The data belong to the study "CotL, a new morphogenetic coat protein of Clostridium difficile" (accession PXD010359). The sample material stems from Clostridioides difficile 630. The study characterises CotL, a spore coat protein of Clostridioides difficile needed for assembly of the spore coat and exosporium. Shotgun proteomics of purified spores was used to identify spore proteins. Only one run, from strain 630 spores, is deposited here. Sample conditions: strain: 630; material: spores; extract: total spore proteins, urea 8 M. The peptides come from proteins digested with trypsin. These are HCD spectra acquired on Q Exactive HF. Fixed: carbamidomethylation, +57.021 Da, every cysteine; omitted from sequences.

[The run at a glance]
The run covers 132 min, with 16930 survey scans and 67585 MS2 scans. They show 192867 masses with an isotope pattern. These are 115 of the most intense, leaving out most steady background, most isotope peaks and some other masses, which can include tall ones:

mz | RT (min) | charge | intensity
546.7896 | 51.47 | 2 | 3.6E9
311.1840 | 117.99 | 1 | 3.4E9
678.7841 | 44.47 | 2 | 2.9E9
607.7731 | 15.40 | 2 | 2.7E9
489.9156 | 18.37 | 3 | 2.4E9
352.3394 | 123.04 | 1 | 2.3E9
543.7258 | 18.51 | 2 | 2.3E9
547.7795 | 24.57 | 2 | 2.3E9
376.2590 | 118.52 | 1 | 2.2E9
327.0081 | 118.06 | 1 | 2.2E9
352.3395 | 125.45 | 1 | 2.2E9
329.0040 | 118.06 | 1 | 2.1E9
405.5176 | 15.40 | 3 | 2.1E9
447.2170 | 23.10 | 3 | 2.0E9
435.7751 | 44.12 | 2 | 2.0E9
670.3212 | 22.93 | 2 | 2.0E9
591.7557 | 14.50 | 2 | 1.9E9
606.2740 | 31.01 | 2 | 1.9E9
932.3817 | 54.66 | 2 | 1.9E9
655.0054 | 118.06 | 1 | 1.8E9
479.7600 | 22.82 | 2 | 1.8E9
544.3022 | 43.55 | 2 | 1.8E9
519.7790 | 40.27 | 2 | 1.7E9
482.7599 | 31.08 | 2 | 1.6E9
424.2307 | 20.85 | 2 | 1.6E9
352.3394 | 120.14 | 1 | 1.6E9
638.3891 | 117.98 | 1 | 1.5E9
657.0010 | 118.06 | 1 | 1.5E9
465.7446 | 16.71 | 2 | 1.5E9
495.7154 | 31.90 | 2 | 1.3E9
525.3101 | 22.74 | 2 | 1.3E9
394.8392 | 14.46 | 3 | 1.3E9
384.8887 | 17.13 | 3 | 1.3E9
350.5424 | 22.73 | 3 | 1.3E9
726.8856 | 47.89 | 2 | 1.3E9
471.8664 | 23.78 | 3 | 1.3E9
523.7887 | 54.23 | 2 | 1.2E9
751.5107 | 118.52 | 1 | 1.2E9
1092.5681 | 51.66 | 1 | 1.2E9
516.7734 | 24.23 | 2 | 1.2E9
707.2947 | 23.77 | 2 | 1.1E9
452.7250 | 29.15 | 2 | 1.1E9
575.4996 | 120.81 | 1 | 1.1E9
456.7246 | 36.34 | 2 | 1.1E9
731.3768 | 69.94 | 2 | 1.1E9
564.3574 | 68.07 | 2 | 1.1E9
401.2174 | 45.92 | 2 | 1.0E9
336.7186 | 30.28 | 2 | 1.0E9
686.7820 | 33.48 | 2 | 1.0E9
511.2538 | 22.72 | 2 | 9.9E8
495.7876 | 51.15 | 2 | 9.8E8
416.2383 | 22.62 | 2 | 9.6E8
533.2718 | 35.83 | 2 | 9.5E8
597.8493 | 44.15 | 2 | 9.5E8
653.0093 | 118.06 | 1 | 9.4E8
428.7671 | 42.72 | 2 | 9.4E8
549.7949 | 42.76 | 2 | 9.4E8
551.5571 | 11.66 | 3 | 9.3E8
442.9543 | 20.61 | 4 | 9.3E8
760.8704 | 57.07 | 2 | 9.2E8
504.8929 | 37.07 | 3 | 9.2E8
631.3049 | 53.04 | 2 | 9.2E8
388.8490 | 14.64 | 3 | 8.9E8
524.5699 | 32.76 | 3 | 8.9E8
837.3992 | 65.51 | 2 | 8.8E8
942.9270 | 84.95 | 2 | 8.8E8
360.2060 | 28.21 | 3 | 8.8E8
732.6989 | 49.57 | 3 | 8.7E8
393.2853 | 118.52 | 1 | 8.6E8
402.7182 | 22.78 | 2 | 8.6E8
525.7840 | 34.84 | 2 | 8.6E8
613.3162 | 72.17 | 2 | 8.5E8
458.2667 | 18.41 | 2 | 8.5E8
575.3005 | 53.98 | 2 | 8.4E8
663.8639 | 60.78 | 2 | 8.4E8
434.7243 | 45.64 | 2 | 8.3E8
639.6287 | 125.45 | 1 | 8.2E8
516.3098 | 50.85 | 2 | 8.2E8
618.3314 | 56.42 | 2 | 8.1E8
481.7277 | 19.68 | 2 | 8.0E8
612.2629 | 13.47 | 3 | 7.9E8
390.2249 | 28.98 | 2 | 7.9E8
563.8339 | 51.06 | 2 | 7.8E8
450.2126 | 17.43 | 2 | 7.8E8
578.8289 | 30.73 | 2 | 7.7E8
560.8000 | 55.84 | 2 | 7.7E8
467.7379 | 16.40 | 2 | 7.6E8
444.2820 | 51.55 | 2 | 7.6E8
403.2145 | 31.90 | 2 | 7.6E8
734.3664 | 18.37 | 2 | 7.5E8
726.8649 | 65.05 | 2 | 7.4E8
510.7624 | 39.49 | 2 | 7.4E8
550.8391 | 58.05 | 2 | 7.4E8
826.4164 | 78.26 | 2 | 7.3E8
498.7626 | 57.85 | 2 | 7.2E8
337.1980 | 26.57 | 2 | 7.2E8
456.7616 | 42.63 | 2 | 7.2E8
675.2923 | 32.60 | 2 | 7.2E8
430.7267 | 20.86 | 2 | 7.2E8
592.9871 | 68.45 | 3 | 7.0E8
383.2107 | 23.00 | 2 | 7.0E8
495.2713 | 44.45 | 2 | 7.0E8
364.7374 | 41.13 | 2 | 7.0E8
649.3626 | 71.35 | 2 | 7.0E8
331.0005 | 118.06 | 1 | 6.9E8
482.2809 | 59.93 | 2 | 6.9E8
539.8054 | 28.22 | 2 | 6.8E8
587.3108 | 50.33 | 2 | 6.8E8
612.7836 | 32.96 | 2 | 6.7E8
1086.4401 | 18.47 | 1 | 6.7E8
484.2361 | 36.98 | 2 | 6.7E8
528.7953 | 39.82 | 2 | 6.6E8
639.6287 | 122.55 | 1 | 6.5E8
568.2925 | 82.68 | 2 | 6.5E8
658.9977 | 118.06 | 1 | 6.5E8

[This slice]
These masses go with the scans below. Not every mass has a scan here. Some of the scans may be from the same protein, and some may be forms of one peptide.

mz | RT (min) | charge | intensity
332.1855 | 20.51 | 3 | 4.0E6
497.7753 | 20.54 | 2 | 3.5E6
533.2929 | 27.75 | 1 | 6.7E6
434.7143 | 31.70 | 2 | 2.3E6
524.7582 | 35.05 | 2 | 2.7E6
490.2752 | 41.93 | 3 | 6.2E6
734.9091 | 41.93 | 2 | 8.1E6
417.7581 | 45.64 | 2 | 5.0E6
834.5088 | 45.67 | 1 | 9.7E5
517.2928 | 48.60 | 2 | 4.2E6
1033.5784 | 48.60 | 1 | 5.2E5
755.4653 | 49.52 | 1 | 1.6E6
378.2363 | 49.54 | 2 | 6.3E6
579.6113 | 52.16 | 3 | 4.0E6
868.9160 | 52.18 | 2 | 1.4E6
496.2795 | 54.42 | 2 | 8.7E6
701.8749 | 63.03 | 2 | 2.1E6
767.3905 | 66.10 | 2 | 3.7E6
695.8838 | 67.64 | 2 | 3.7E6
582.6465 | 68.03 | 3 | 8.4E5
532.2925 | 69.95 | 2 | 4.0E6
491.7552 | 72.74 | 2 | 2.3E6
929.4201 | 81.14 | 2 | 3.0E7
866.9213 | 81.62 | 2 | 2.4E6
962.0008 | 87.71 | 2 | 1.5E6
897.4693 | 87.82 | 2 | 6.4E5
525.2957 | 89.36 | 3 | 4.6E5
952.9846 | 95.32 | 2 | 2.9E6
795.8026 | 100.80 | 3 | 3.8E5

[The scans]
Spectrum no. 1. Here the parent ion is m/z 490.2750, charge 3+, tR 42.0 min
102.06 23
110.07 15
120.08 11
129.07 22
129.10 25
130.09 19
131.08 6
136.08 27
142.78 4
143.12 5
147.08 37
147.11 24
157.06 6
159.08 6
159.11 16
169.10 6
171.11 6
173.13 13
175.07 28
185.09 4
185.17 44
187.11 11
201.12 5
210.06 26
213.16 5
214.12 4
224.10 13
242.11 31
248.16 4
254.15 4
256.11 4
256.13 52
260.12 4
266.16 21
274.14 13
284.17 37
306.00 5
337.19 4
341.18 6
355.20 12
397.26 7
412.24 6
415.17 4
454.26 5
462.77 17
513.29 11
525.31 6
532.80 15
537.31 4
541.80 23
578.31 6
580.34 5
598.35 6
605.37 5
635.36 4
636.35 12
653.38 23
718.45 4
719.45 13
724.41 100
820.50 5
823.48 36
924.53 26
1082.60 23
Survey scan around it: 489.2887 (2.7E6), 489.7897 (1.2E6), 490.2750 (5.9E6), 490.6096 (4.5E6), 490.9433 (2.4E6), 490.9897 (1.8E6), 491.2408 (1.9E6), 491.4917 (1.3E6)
Fragment ions: 147.11 (y1+), 284.17 (y2+), 397.26 (y3+), 525.31 (y4+), 653.38 (y5+), 724.41 (y6+), 823.48 (y7+), 412.24 (y7++), 924.53 (y8+), 462.77 (y8++), 513.29 (y9++), 1082.60 (y10+), 541.80 (y10++), 598.35 (y11++), 175.07 (b2+), 274.14 (b3+), 129.10 (y1-H2O+), 130.09 (y1-NH3+), 266.16 (y2-H2O+), 636.35 (y5-NH3+), 532.80 (y10-H2O++), 157.06 (b2-H2O+), 256.13 (b3-H2O+), 147.08 (a2+), 131.08 (GT-CO internal), 143.12 (IG-CO internal), 159.08 (GT internal), 159.11 (SV-CO internal), 169.10 (SV-H2O internal), 171.11 (IG internal), 173.13 (TV-CO internal), 185.17 (VI-CO internal), 187.11 (SV internal), 201.12 (TV internal), 213.16 (VI internal), 110.07 (imm(H))
Leading candidate: SSVIGTTVAQQIHK (prob. 0.99)

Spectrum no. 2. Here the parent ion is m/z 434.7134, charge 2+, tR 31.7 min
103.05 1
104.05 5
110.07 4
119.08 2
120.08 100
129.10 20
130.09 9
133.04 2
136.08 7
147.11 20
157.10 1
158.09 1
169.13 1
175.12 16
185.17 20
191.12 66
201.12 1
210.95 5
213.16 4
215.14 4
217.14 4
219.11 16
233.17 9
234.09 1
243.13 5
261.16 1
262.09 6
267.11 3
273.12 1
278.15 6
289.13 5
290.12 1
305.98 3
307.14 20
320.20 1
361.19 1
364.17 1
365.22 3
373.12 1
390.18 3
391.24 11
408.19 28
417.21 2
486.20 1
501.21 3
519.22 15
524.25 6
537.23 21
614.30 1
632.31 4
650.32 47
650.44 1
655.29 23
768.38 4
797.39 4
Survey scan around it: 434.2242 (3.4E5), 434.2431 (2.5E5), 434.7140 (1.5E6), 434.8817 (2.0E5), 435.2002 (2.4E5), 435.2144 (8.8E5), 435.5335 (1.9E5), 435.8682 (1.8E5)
Fragment ions: 147.11 (y1+), 307.14 (y2+), 408.19 (y3+), 537.23 (y4+), 650.32 (y5+), 797.39 (y6+), 219.11 (b2+), 129.10 (y1-H2O+), 130.09 (y1-NH3+), 289.13 (y2-H2O+), 290.12 (y2-NH3+), 390.18 (y3-H2O+), 519.22 (y4-H2O+), 632.31 (y5-H2O+), 191.12 (a2+), 215.14 (LE-CO internal), 233.17 (FL-CO internal), 234.09 (TC-CO internal), 243.13 (LE internal), 261.16 (FL internal), 262.09 (TC internal), 120.08 (imm(F)), 133.04 (imm(C(cam)))
Leading candidate: AFLETCK (prob. 0.99)

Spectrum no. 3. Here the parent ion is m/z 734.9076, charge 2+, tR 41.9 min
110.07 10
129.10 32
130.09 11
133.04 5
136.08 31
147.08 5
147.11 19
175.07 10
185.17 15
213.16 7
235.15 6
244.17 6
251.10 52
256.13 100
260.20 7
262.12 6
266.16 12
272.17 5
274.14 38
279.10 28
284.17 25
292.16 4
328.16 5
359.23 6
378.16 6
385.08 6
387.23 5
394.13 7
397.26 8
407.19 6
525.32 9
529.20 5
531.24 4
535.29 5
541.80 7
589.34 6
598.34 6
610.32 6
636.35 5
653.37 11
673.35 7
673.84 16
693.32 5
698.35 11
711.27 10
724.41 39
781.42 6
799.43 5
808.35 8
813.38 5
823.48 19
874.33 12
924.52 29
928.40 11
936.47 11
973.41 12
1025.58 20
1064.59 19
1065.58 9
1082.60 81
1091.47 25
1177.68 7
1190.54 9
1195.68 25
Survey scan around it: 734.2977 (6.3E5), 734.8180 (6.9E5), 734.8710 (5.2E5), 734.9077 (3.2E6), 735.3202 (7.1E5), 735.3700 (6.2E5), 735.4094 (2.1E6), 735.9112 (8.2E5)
Same neutral mass as scan 1, at another charge and at about the same time. The peaks in common include that scan's y4+, y5+, y6+, y7+, y8+, y10+, y10++ and y11++.
Fragment ions: 147.11 (y1+), 284.17 (y2+), 397.26 (y3+), 525.32 (y4+), 653.37 (y5+), 724.41 (y6+), 823.48 (y7+), 924.52 (y8+), 1025.58 (y9+), 1082.60 (y10+), 541.80 (y10++), 1195.68 (y11+), 598.34 (y11++), 175.07 (b2+), 274.14 (b3+), 387.23 (b4+), 129.10 (y1-H2O+), 130.09 (y1-NH3+), 266.16 (y2-H2O+), 636.35 (y5-NH3+), 1064.59 (y10-H2O+), 1065.58 (y10-NH3+), 1177.68 (y11-H2O+), 589.34 (y11-H2O++), 256.13 (b3-H2O+), 147.08 (a2+), 359.23 (a4+), 185.17 (VI-CO internal), 213.16 (VI internal), 328.16 (AQQ internal), 110.07 (imm(H))
Leading candidate: SSVIGTTVAQQIHK (prob. 0.99)

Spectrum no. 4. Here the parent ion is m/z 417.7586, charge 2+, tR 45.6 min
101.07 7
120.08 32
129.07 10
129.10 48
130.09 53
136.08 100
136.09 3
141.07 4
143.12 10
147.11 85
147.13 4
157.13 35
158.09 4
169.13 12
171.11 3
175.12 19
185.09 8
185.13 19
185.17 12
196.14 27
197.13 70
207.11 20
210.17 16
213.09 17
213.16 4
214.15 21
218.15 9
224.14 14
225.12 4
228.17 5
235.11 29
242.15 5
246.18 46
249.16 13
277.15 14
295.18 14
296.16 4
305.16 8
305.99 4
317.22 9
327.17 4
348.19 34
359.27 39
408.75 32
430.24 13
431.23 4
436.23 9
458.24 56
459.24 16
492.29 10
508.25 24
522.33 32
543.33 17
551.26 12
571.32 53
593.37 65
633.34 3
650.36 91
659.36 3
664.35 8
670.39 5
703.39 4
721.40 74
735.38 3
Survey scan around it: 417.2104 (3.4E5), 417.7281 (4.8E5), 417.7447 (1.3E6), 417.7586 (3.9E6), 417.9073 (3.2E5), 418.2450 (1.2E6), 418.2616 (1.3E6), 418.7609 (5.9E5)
Fragment ions: 147.11 (y1+), 246.18 (y2+), 359.27 (y3+), 522.33 (y4+), 593.37 (y5+), 242.15 (b2+), 129.10 (y1-H2O+), 130.09 (y1-NH3+), 228.17 (y2-H2O+), 224.14 (b2-H2O+), 225.12 (b2-NH3+), 295.18 (b3-H2O+), 296.16 (b3-NH3+), 458.24 (b4-H2O+), 571.32 (b5-H2O+), 670.39 (b6-H2O+), 101.07 (a1+), 214.15 (a2+), 408.75 (precursor-H2O++), 157.13 (LA-CO internal), 185.13 (LA internal), 185.17 (LV-CO internal), 207.11 (AY-CO internal), 213.16 (LV internal), 235.11 (AY internal), 249.16 (YL-CO internal), 277.15 (YL internal), 348.19 (LAY internal), 136.08 (imm(Y))
Leading candidate: QLAYLVK (prob. 0.99)

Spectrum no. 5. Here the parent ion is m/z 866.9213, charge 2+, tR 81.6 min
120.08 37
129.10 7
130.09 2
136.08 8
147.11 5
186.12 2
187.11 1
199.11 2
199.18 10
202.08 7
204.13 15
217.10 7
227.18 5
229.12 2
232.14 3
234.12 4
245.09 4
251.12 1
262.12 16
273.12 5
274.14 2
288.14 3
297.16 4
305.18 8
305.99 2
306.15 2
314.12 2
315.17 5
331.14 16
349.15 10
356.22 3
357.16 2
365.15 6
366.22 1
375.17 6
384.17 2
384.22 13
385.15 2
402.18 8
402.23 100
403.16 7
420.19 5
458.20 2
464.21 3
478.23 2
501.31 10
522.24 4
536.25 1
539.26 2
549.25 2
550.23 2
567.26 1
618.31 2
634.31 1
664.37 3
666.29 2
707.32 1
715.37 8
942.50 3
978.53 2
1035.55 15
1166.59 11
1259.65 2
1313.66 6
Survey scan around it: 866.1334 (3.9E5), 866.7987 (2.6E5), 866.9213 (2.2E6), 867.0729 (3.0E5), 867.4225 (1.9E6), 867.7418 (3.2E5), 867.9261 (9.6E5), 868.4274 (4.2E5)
Fragment ions: 147.11 (y1+), 204.13 (y2+), 305.18 (y3+), 402.23 (y4+), 501.31 (y5+), 664.37 (y6+), 978.53 (y9+), 1035.55 (y10+), 1166.59 (y11+), 1313.66 (y12+), 262.12 (b2+), 349.15 (b3+), 420.19 (b4+), 567.26 (b5+), 129.10 (y1-H2O+), 130.09 (y1-NH3+), 186.12 (y2-H2O+), 187.11 (y2-NH3+), 384.22 (y4-H2O+), 245.09 (b2-NH3+), 331.14 (b3-H2O+), 402.18 (b4-H2O+), 403.16 (b4-NH3+), 549.25 (b5-H2O+), 550.23 (b5-NH3+), 234.12 (a2+), 539.26 (a5+), 199.11 (PT internal), 202.08 (NS internal), 273.12 (NSA internal), 288.14 (SAF-H2O internal), 297.16 (ISN-H2O internal), 306.15 (SAF internal), 315.17 (ISN internal), 365.15 (SNY internal), 464.21 (SNYV internal), 120.08 (imm(F)), 136.08 (imm(Y))
Leading candidate: FNSAFMGISNYVPTGK (prob. 0.99)

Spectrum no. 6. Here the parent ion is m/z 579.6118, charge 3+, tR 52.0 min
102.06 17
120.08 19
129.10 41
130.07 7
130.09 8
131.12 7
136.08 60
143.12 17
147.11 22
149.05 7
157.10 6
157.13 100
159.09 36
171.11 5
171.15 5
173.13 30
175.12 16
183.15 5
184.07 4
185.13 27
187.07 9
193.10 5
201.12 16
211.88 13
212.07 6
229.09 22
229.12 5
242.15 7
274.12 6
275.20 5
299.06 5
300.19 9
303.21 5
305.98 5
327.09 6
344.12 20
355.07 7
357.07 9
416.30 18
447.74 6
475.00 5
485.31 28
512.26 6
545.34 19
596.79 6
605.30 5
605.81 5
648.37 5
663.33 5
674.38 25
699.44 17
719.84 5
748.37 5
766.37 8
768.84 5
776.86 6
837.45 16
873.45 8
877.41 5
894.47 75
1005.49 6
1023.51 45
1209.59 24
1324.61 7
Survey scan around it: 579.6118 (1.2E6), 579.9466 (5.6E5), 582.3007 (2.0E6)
Fragment ions: 147.11 (y1+), 303.21 (y2+), 416.30 (y3+), 545.34 (y4+), 674.38 (y5+), 837.45 (y6+), 894.47 (y7+), 447.74 (y7++), 1023.51 (y8+), 512.26 (y8++), 1209.59 (y9+), 605.30 (y9++), 1324.61 (y10+), 719.84 (y11++), 776.86 (y12++), 185.13 (b2+), 129.10 (y1-H2O+), 130.09 (y1-NH3+), 1005.49 (y8-H2O+), 596.79 (y9-NH3++), 157.13 (a2+), 187.07 (EG internal), 229.09 (NN internal), 344.12 (NND internal), 102.06 (imm(E)), 136.08 (imm(Y)), 159.09 (imm(W)), 605.81 (y9++ 13C)
Leading candidate: ALNNDWEGYEELRK (prob. 0.99)

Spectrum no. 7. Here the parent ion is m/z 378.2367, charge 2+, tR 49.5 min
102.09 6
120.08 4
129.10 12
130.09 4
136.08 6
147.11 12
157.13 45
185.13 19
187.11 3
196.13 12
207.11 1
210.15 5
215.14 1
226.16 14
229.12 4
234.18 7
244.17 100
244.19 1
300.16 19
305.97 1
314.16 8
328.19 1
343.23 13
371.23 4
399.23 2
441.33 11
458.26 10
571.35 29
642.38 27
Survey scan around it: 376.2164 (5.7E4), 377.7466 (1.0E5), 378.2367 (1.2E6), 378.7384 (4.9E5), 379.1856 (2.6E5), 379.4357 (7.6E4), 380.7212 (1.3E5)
Fragment ions: 147.11 (y1+), 244.17 (y2+), 343.23 (y3+), 458.26 (y4+), 571.35 (y5+), 642.38 (y6+), 185.13 (b2+), 129.10 (y1-H2O+), 130.09 (y1-NH3+), 226.16 (y2-H2O+), 157.13 (a2+), 229.12 (LD internal), 300.16 (ALD internal), 328.19 (LDV internal), 399.23 (ALDV internal)
Leading candidate: LALDVPK (prob. 0.99)

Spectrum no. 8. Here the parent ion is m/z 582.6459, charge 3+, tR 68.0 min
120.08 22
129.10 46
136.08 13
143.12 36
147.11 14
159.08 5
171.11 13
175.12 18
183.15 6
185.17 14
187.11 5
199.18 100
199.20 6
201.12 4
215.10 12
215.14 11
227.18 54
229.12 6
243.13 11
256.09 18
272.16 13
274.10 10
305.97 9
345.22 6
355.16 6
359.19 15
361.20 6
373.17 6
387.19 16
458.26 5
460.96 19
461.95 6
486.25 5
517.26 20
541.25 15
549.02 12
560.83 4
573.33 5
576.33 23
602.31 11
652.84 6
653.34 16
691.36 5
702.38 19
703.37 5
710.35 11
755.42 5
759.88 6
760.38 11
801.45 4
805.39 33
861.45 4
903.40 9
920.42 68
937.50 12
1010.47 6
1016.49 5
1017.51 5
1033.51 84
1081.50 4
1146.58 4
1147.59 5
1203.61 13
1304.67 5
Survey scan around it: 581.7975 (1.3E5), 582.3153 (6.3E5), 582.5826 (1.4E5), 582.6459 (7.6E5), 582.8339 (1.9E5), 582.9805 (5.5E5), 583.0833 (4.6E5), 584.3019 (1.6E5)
Fragment ions: 175.12 (y1+), 361.20 (y2+), 576.33 (y4+), 691.36 (y5+), 805.39 (y6+), 920.42 (y7+), 1033.51 (y8+), 517.26 (y8++), 1146.58 (y9+), 1203.61 (y10+), 602.31 (y10++), 1304.67 (y11+), 652.84 (y11++), 710.35 (y12++), 759.88 (y13++), 227.18 (b2+), 903.40 (y7-NH3+), 1016.49 (y8-NH3+), 199.18 (a2+), 143.12 (GI-CO internal), 159.08 (TG internal), 171.11 (GI internal), 187.11 (VD-CO internal), 201.12 (ID-CO internal), 215.10 (VD internal), 229.12 (ID internal), 256.09 (DTG-H2O internal), 272.16 (TGI internal), 274.10 (DTG internal), 373.17 (VDTG internal), 387.19 (DTGI internal), 653.34 (y11++ 13C), 760.38 (y13++ 13C), 1147.59 (y9+ 13C)
Leading candidate: ILVDTGIIDNDSKWR isolated at M+1 (prob. 0.99)

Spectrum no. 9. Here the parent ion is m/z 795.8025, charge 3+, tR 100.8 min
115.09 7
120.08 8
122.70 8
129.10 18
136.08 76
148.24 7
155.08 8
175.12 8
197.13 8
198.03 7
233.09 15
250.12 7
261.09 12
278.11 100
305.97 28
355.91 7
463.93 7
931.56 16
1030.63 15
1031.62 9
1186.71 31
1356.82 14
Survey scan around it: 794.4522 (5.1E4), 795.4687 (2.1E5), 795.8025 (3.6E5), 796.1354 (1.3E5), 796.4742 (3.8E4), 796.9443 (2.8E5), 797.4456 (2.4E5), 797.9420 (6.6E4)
Fragment ions: 931.56 (y9+), 1030.63 (y10+), 1186.71 (y12+), 1356.82 (y14+), 278.11 (b2+), 129.10 (y1-H2O+), 261.09 (b2-NH3+), 250.12 (a2+), 155.08 (GP internal), 197.13 (PV internal), 136.08 (imm(Y))
Leading candidate: YNIGPVLTGIGLGVVSNSLAAIKK isolated at M+1 (prob. 0.60)

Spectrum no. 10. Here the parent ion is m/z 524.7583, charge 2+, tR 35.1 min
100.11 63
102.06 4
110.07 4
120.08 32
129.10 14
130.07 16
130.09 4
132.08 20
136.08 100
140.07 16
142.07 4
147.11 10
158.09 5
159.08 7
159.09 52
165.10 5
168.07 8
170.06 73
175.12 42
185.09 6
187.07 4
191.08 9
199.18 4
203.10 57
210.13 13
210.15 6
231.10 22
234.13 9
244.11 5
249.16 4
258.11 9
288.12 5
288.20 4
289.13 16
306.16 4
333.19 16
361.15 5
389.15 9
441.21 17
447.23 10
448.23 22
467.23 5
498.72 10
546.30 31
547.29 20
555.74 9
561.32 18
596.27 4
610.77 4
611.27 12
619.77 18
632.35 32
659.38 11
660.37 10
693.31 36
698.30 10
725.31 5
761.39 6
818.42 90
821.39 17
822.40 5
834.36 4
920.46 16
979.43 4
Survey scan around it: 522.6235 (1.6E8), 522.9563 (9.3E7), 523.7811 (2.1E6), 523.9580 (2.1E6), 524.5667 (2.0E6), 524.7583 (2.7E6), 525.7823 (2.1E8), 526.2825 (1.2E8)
Fragment ions: 175.12 (y1+), 288.20 (y2+), 448.23 (y3+), 561.32 (y4+), 632.35 (y5+), 761.39 (y6+), 818.42 (y7+), 231.10 (b2+), 288.12 (b3+), 158.09 (y1-NH3+), 203.10 (a2+), 258.11 (GEA internal), 102.06 (imm(E))
Leading candidate: TEGEAICIR (prob. 0.99)

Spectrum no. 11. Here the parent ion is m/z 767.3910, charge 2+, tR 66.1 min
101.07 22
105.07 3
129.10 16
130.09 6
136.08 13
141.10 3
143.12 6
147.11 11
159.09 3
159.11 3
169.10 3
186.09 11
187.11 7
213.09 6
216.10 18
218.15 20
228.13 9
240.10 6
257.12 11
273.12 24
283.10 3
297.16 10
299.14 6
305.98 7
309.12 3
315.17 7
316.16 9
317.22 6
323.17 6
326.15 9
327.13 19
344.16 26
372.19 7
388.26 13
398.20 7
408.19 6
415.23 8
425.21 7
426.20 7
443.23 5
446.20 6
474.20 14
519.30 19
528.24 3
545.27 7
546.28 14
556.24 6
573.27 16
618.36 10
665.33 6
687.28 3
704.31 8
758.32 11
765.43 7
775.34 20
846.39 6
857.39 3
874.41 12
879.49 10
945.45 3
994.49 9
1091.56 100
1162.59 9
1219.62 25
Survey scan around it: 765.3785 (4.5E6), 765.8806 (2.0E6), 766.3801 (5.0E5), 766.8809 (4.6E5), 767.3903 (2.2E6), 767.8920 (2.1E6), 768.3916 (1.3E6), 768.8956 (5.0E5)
Fragment ions: 147.11 (y1+), 218.15 (y2+), 317.22 (y3+), 388.26 (y4+), 519.30 (y5+), 618.36 (y6+), 765.43 (y7+), 994.49 (y9+), 1091.56 (y10+), 546.28 (y10++), 1162.59 (y11+), 1219.62 (y12+), 187.11 (b2+), 315.17 (b3+), 372.19 (b4+), 443.23 (b5+), 129.10 (y1-H2O+), 130.09 (y1-NH3+), 665.33 (y13-H2O++), 169.10 (b2-H2O+), 297.16 (b3-H2O+), 425.21 (b5-H2O+), 426.20 (b5-NH3+), 159.11 (a2+), 415.23 (a5+), 186.09 (QG internal), 213.09 (PD internal), 216.10 (SQ internal), 257.12 (QGA internal), 273.12 (SQG internal), 327.13 (PDN internal), 344.16 (SQGA internal), 474.20 (PDNF internal), 573.27 (PDNFV internal), 704.31 (PDNFVM internal), 101.07 (imm(Q))
Leading candidate: VSQGAPDNFVMAVAK (prob. 0.99)

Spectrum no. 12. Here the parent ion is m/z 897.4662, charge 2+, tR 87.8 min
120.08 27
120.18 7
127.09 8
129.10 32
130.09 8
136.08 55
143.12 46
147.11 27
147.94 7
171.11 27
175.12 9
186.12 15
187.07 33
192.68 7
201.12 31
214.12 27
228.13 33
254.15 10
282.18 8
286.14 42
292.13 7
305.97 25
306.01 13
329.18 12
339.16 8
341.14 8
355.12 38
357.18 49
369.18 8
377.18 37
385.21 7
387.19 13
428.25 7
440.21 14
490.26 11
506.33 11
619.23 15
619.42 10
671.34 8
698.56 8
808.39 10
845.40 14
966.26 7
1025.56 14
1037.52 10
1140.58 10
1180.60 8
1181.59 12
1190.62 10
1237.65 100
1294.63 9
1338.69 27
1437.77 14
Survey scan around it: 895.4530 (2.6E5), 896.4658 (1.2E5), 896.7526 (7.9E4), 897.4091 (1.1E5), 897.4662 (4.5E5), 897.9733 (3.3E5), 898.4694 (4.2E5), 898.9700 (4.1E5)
Fragment ions: 147.11 (y1+), 506.33 (y4+), 619.42 (y5+), 1025.56 (y8+), 1237.65 (y10+), 1338.69 (y11+), 1437.77 (y12+), 171.11 (b2+), 228.13 (b3+), 357.18 (b4+), 129.10 (y1-H2O+), 130.09 (y1-NH3+), 339.16 (b4-H2O+), 143.12 (a2+), 329.18 (a4+), 187.07 (GE internal), 201.12 (VT internal), 286.14 (VGE internal), 292.13 (YQ internal), 385.21 (VGEV internal), 619.23 (PDYQD internal), 120.08 (imm(F)), 136.08 (imm(Y))
Leading candidate: AVGEVTPDYQDILFVK (prob. 0.99)

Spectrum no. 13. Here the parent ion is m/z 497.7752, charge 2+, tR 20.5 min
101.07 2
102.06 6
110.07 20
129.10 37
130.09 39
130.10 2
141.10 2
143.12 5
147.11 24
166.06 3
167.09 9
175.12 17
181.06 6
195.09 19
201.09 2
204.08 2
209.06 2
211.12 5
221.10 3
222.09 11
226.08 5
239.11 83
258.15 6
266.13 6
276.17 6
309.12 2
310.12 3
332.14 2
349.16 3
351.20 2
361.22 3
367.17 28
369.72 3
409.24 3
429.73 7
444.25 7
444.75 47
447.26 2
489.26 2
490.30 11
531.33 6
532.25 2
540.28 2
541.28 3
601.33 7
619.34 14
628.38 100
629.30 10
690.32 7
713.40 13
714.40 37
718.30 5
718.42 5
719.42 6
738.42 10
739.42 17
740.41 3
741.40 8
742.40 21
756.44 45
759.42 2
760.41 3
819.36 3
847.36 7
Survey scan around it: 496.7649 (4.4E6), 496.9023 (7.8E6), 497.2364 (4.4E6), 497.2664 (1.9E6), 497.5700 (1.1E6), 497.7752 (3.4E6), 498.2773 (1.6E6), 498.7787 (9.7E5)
Fragment ions: 175.12 (y1+), 361.22 (y3+), 531.33 (y5+), 628.38 (y6+), 756.44 (y7+), 447.26 (y8++), 239.11 (b2+), 367.17 (b3+), 738.42 (y7-H2O+), 739.42 (y7-NH3+), 369.72 (y7-H2O++), 221.10 (b2-H2O+), 349.16 (b3-H2O+), 211.12 (a2+), 489.26 (precursor-NH3++), 258.15 (GLS internal), 266.13 (HQ internal), 101.07 (imm(Q)), 110.07 (imm(H))
Leading candidate: THQPGLSVR (prob. 0.99)

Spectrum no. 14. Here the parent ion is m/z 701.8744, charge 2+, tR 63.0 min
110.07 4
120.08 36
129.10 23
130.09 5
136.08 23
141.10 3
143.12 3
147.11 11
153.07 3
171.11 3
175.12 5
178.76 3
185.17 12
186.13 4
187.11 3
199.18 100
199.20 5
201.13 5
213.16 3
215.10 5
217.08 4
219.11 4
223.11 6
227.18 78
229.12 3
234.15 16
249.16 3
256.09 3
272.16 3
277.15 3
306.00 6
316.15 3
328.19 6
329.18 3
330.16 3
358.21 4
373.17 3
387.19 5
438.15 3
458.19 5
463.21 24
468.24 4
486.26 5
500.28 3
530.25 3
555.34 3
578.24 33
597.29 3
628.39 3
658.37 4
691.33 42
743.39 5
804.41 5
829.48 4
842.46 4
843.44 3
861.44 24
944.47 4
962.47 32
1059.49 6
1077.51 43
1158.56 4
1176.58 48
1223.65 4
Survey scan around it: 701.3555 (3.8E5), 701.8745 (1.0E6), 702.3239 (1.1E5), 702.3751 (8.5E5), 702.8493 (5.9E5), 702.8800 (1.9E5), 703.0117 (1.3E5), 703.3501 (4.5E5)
Fragment ions: 147.11 (y1+), 234.15 (y2+), 463.21 (y4+), 578.24 (y5+), 691.33 (y6+), 804.41 (y7+), 861.44 (y8+), 962.47 (y9+), 1077.51 (y10+), 1176.58 (y11+), 227.18 (b2+), 129.10 (y1-H2O+), 130.09 (y1-NH3+), 944.47 (y9-H2O+), 1059.49 (y10-H2O+), 530.25 (y10-H2O++), 1158.56 (y11-H2O+), 199.18 (a2+), 143.12 (GI-CO internal), 171.11 (GI internal), 185.17 (LV-CO internal), 187.11 (VD-CO internal), 201.13 (ID-CO internal), 213.16 (LV internal), 215.10 (VD internal), 217.08 (DT internal), 229.12 (ID internal), 272.16 (TGI internal), 316.15 (VDT internal), 328.19 (LVD internal), 373.17 (VDTG internal), 387.19 (DTGI internal), 458.19 (IDND internal)
Leading candidate: ILVDTGIIDNDSK (prob. 0.99)

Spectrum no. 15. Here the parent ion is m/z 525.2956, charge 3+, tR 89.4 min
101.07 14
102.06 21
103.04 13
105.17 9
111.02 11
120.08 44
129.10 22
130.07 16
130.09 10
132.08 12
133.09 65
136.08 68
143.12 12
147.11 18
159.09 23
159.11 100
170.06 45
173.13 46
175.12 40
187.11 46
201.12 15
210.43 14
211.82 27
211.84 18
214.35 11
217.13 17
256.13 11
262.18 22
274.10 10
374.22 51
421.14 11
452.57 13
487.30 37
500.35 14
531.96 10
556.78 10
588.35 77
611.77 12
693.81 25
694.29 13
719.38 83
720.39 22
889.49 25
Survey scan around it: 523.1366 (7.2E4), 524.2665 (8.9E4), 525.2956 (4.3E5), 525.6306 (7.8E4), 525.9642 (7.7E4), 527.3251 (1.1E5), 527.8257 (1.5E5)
Fragment ions: 175.12 (y1+), 374.22 (y3+), 487.30 (y4+), 588.35 (y5+), 719.38 (y6+), 889.49 (y8+), 187.11 (b2+), 256.13 (b3-H2O+), 159.11 (a2+), 101.07 (imm(Q))
Leading candidate: SVSIVAQGIMTLAQR (prob. 0.98)

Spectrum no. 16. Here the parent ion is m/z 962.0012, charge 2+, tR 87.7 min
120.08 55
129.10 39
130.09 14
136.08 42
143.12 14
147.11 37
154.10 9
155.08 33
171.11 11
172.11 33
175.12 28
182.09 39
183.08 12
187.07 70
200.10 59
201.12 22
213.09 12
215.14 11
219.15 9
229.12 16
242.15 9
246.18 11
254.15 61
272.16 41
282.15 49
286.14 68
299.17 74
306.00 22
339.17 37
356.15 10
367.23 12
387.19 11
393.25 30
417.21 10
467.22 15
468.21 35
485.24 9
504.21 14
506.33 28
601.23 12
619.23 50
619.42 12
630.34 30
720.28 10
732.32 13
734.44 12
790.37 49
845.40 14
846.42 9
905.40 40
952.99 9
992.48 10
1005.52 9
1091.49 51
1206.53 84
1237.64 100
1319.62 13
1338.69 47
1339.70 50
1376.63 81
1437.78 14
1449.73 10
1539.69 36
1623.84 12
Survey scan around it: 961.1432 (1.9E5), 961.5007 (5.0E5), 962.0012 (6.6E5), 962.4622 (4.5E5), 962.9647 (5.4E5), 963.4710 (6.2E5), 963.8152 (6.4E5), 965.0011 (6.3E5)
Fragment ions: 147.11 (y1+), 246.18 (y2+), 393.25 (y3+), 506.33 (y4+), 619.42 (y5+), 734.44 (y6+), 1237.64 (y10+), 1338.69 (y11+), 1437.78 (y12+), 1623.84 (y14+), 200.10 (b2+), 299.17 (b3+), 485.24 (b5+), 129.10 (y1-H2O+), 130.09 (y1-NH3+), 182.09 (b2-H2O+), 183.08 (b2-NH3+), 282.15 (b3-NH3+), 339.17 (b4-NH3+), 467.22 (b5-H2O+), 468.21 (b5-NH3+), 172.11 (a2+), 952.99 (precursor-NH3++), 143.12 (AV-CO internal), 171.11 (AV internal), 187.07 (GE internal), 201.12 (VT internal), 213.09 (PD internal), 229.12 (EV internal), 286.14 (VGE internal), 387.19 (GEVT internal), 504.21 (PDYQ internal), 619.23 (PDYQD internal), 732.32 (PDYQDI internal), 120.08 (imm(F)), 136.08 (imm(Y)), 1339.70 (y11+ 13C)
Leading candidate: QAVGEVTPDYQDILFVK isolated at M+1 (prob. 0.99)

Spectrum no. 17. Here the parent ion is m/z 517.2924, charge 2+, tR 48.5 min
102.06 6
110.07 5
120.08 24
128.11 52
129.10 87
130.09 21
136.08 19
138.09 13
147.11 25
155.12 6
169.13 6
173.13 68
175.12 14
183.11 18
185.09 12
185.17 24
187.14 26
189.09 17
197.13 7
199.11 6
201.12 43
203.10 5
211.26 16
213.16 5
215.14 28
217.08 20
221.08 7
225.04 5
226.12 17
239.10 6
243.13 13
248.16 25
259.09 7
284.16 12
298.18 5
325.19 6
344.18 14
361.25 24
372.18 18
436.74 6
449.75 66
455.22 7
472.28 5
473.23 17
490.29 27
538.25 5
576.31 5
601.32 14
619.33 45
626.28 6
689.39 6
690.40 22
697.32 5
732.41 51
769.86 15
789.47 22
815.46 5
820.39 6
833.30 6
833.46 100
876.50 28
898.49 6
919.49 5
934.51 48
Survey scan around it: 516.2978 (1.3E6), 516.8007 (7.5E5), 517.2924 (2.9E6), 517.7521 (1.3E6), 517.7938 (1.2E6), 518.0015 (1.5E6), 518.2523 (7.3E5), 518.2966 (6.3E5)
Fragment ions: 147.11 (y1+), 248.16 (y2+), 361.25 (y3+), 490.29 (y4+), 619.33 (y5+), 732.41 (y6+), 833.46 (y7+), 934.51 (y8+), 201.12 (b2+), 129.10 (y1-H2O+), 130.09 (y1-NH3+), 472.28 (y4-H2O+), 601.32 (y5-H2O+), 815.46 (y7-H2O+), 183.11 (b2-H2O+), 284.16 (b3-H2O+), 173.13 (a2+), 185.09 (TT-H2O internal), 187.14 (TL-CO internal), 197.13 (TL-H2O internal), 203.10 (TT internal), 215.14 (TL internal), 243.13 (LE internal), 259.09 (EE internal), 344.18 (TLE internal), 372.18 (LEE internal), 473.23 (TLEE internal), 102.06 (imm(E))
Leading candidate: VTTLEELTK (prob. 0.99)

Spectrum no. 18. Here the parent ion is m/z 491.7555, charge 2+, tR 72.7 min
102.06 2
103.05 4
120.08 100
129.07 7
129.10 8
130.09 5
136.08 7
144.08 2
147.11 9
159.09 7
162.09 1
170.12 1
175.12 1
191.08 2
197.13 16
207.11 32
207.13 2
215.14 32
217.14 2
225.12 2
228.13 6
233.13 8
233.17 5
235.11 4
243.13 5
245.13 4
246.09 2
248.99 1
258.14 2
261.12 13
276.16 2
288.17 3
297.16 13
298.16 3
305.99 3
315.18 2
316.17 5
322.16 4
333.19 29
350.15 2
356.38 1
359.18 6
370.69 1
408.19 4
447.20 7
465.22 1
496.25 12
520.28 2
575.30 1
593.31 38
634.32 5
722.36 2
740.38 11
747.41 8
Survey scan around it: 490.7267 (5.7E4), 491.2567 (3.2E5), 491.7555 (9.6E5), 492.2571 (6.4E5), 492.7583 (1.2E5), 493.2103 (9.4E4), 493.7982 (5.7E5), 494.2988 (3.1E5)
Fragment ions: 147.11 (y1+), 333.19 (y2+), 496.25 (y3+), 593.31 (y4+), 297.16 (y4++), 740.38 (y5+), 370.69 (y5++), 243.13 (b2+), 129.10 (y1-H2O+), 130.09 (y1-NH3+), 315.18 (y2-H2O+), 316.17 (y2-NH3+), 575.30 (y4-H2O+), 225.12 (b2-H2O+), 102.06 (a1+), 215.14 (a2+), 217.14 (FP-CO internal), 233.13 (PY-CO internal), 245.13 (FP internal), 261.12 (PY internal), 322.16 (YW-CO internal), 350.15 (YW internal), 408.19 (FPY internal), 447.20 (PYW internal), 120.08 (imm(F)), 136.08 (imm(Y)), 159.09 (imm(W))
Leading candidate: EIFPYWK (prob. 0.90)

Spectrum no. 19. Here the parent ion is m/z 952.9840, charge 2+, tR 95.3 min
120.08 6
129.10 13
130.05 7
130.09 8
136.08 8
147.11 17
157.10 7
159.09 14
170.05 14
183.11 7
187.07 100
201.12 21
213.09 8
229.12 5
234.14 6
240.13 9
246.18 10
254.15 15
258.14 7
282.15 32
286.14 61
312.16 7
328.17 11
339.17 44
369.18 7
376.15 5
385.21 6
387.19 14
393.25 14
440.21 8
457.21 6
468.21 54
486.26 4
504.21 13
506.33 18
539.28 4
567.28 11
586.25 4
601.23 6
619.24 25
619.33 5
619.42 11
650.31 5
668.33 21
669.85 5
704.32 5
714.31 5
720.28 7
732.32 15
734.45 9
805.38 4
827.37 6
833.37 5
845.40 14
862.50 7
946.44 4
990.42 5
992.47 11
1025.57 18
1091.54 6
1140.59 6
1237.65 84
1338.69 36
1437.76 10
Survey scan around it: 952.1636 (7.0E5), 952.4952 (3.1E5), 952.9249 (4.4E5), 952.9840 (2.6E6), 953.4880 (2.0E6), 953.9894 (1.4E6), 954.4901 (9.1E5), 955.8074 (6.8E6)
Compared with scan 12, the neutral mass is about 111.04 Da heavier. Shared peaks include that scan's y1+, y4+, y5+, y8+, y10+, y11+ and y12+. Shifted by that mass: that scan's b2+ to 282.15 (b3+ here), b3+ to 339.17 (b4+ here), b4+ to 468.21 (b5+ here).
Fragment ions: 147.11 (y1+), 246.18 (y2+), 393.25 (y3+), 506.33 (y4+), 619.42 (y5+), 734.45 (y6+), 862.50 (y7+), 1025.57 (y8+), 1140.59 (y9+), 1237.65 (y10+), 619.33 (y10++), 1338.69 (y11+), 669.85 (y11++), 1437.76 (y12+), 282.15 (b3+), 339.17 (b4+), 468.21 (b5+), 567.28 (b6+), 668.33 (b7+), 129.10 (y1-H2O+), 130.09 (y1-NH3+), 650.31 (b7-H2O+), 254.15 (a3+), 539.28 (a6+), 157.10 (VG internal), 183.11 (VT-H2O internal), 187.07 (GE internal), 201.12 (VT internal), 213.09 (PD internal), 229.12 (EV internal), 286.14 (VGE internal), 376.15 (PDY internal), 385.21 (VGEV internal), 387.19 (GEVT internal), 504.21 (PDYQ internal), 619.24 (PDYQD internal), 732.32 (PDYQDI internal), 120.08 (imm(F)), 136.08 (imm(Y))
Leading candidate: (pyro)-QAVGEVTPDYQDILFVK (prob. 0.99)

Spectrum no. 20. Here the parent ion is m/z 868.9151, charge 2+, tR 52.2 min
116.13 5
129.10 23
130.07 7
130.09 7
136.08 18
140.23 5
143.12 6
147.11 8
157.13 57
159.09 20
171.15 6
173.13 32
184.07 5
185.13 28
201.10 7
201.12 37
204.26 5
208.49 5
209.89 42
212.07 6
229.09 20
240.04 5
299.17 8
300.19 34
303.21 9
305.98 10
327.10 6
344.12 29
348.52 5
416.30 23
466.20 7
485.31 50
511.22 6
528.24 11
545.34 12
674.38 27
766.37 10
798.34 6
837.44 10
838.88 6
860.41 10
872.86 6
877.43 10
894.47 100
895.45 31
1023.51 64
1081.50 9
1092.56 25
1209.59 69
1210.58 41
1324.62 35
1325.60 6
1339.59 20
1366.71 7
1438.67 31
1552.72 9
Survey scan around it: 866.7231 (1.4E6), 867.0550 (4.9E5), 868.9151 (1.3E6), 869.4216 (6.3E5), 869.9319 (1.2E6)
Same neutral mass as scan 6, in a different charge state and at about the same time. Recurring here: scan 6's y3+, y4+, y5+, y6+, y7+, y8+, y9+ and y10+.
Fragment ions: 147.11 (y1+), 303.21 (y2+), 416.30 (y3+), 545.34 (y4+), 674.38 (y5+), 837.44 (y6+), 894.47 (y7+), 1023.51 (y8+), 1209.59 (y9+), 1324.62 (y10+), 1438.67 (y11+), 185.13 (b2+), 299.17 (b3+), 528.24 (b5+), 129.10 (y1-H2O+), 130.09 (y1-NH3+), 511.22 (b5-NH3+), 157.13 (a2+), 860.41 (precursor-NH3++), 229.09 (NN internal), 344.12 (NND internal), 136.08 (imm(Y)), 159.09 (imm(W))
Leading candidate: ALNNDWEGYEELRK (prob. 0.99)

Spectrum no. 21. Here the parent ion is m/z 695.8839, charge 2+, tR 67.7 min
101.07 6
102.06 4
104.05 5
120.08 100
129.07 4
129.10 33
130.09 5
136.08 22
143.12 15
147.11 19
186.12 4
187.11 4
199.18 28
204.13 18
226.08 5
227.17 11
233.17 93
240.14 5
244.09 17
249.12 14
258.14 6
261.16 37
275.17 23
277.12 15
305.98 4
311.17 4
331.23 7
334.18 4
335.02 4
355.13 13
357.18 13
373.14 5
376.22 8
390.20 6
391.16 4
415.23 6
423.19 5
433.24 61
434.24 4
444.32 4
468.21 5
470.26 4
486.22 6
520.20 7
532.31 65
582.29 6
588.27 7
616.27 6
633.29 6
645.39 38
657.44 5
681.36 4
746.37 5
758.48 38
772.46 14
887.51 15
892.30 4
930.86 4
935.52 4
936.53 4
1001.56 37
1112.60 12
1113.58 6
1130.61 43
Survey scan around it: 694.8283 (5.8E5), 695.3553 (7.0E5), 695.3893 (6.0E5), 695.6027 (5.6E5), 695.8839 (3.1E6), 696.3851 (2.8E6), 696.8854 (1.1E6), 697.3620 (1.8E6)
Fragment ions: 147.11 (y1+), 204.13 (y2+), 275.17 (y3+), 376.22 (y4+), 433.24 (y5+), 532.31 (y6+), 645.39 (y7+), 758.48 (y8+), 887.51 (y9+), 1001.56 (y10+), 1130.61 (y11+), 261.16 (b2+), 390.20 (b3+), 633.29 (b5+), 746.37 (b6+), 129.10 (y1-H2O+), 130.09 (y1-NH3+), 186.12 (y2-H2O+), 187.11 (y2-NH3+), 258.14 (y3-NH3+), 415.23 (y5-H2O+), 1112.60 (y11-H2O+), 1113.58 (y11-NH3+), 233.17 (a2+), 101.07 (AG-CO internal), 129.07 (AG internal), 199.18 (LI-CO internal), 226.08 (EN-H2O internal), 227.17 (LI internal), 244.09 (EN internal), 249.12 (FE-CO internal), 277.12 (FE internal), 355.13 (ENE-H2O internal), 357.18 (NEL internal), 373.14 (ENE internal), 391.16 (FEN internal), 470.26 (NELI internal), 486.22 (ENEL internal), 520.20 (FENE internal), 102.06 (imm(E)), 120.08 (imm(F))
Leading candidate: IFENELIVGTAGK (prob. 0.99)

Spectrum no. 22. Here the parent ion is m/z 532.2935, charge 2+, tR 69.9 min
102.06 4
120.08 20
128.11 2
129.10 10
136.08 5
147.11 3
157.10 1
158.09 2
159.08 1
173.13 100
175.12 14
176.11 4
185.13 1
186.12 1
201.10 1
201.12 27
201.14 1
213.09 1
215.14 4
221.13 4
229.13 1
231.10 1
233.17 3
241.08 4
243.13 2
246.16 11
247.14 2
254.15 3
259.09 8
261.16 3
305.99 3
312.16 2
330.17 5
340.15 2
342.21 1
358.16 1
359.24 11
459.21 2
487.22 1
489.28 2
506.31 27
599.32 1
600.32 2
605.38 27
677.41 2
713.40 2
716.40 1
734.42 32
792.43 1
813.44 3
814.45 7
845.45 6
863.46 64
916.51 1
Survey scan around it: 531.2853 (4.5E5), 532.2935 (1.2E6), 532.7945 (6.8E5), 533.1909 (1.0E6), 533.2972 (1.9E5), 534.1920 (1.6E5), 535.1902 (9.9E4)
Fragment ions: 175.12 (y1+), 246.16 (y2+), 359.24 (y3+), 506.31 (y4+), 605.38 (y5+), 734.42 (y6+), 863.46 (y7+), 201.12 (b2+), 330.17 (b3+), 459.21 (b4+), 158.09 (y1-NH3+), 229.13 (y2-NH3+), 342.21 (y3-NH3+), 489.28 (y4-NH3+), 845.45 (y7-H2O+), 312.16 (b3-H2O+), 173.13 (a2+), 185.13 (LA internal), 215.14 (LE-CO internal), 231.10 (EE-CO internal), 233.17 (FL-CO internal), 241.08 (EE-H2O internal), 243.13 (LE internal), 247.14 (VF internal), 259.09 (EE internal), 261.16 (FL internal), 340.15 (EEV-H2O internal), 358.16 (EEV internal), 102.06 (imm(E)), 120.08 (imm(F))
Leading candidate: SLEEVFLAR (prob. 0.99)

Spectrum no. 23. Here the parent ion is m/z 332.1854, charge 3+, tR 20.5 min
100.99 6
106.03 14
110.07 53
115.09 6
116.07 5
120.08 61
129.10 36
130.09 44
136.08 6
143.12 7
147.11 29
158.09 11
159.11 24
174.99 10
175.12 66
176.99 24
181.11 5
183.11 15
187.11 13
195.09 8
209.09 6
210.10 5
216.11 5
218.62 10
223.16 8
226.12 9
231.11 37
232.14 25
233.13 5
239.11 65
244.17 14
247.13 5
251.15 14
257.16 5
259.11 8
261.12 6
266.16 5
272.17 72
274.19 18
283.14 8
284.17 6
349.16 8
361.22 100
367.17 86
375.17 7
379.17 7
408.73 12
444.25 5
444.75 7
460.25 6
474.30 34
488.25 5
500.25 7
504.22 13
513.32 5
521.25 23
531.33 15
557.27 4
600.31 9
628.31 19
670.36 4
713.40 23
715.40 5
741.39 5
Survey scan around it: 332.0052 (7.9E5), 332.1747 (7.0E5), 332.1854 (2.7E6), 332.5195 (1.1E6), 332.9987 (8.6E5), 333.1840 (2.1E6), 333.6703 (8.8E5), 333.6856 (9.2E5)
Same neutral mass as scan 13, at another charge and at about the same time. Shared peaks include that scan's b2+, b3+, y1+, y3+ and y5+.
Fragment ions: 175.12 (y1+), 274.19 (y2+), 361.22 (y3+), 181.11 (y3++), 474.30 (y4+), 531.33 (y5+), 239.11 (b2+), 367.17 (b3+), 521.25 (b5+), 261.12 (b5++), 158.09 (y1-NH3+), 257.16 (y2-NH3+), 513.32 (y5-H2O+), 349.16 (b3-H2O+), 504.22 (b5-NH3+), 159.11 (SV-CO internal), 187.11 (SV internal), 226.12 (QP internal), 283.14 (QPG internal), 110.07 (imm(H))
Leading candidate: THQPGLSVR (prob. 0.99)

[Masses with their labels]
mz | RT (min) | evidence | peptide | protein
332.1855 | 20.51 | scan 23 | THQPGLSVR | pflD
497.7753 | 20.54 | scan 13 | THQPGLSVR | pflD
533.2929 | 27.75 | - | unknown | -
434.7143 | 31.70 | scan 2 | AFLETCK | pflD
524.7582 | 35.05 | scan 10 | TEGEAICIR | pflD
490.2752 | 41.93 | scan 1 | SSVIGTTVAQQIHK | pflD
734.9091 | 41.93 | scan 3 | SSVIGTTVAQQIHK | pflD
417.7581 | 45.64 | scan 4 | QLAYLVK | pflD
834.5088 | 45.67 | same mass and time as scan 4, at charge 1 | QLAYLVK | pflD
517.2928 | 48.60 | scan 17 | VTTLEELTK | pflD
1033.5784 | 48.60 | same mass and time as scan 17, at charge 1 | VTTLEELTK | pflD
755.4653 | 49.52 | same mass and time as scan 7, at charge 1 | LALDVPK | pflD
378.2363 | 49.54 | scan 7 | LALDVPK | pflD
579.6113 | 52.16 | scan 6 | ALNNDWEGYEELRK | pflD
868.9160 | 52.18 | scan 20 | ALNNDWEGYEELRK | pflD
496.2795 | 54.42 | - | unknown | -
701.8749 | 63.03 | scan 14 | ILVDTGIIDNDSK | pflD
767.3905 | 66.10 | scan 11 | VSQGAPDNFVMAVAK | pflD
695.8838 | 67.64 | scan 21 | IFENELIVGTAGK | pflD
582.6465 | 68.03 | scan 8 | ILVDTGIIDNDSKWR isolated at M+1 | pflD
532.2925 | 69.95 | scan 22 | SLEEVFLAR | pflD
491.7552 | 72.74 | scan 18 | EIFPYWK | pflD
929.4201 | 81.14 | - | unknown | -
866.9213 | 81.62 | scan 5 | FNSAFMGISNYVPTGK | pflD
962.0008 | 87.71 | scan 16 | QAVGEVTPDYQDILFVK isolated at M+1 | pflD
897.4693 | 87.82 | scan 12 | AVGEVTPDYQDILFVK | pflD
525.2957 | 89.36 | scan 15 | SVSIVAQGIMTLAQR | pflD
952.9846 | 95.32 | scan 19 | (pyro)-QAVGEVTPDYQDILFVK | pflD
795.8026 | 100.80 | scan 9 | YNIGPVLTGIGLGVVSNSLAAIKK isolated at M+1 (uncertain) | pflD, if the peptide is right

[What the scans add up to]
- Scans 1, 2, 3, 4, 5, 6, 7, 8, 10, 11, 12, 13, 14, 15, 16, 17, 18, 19, 20, 21, 22 and 23: 18 peptides of Formate acetyltransferase (Pyruvate formate-lyase) (pflD, Q18AX8). These scans cover residues 36-44, 48-54, 60-72, 116-122, 125-133, 141-172, 204-218, 371-394, 495-515, 574-603 and 637-652 of its 790 residues. Scan 9 may belong here too.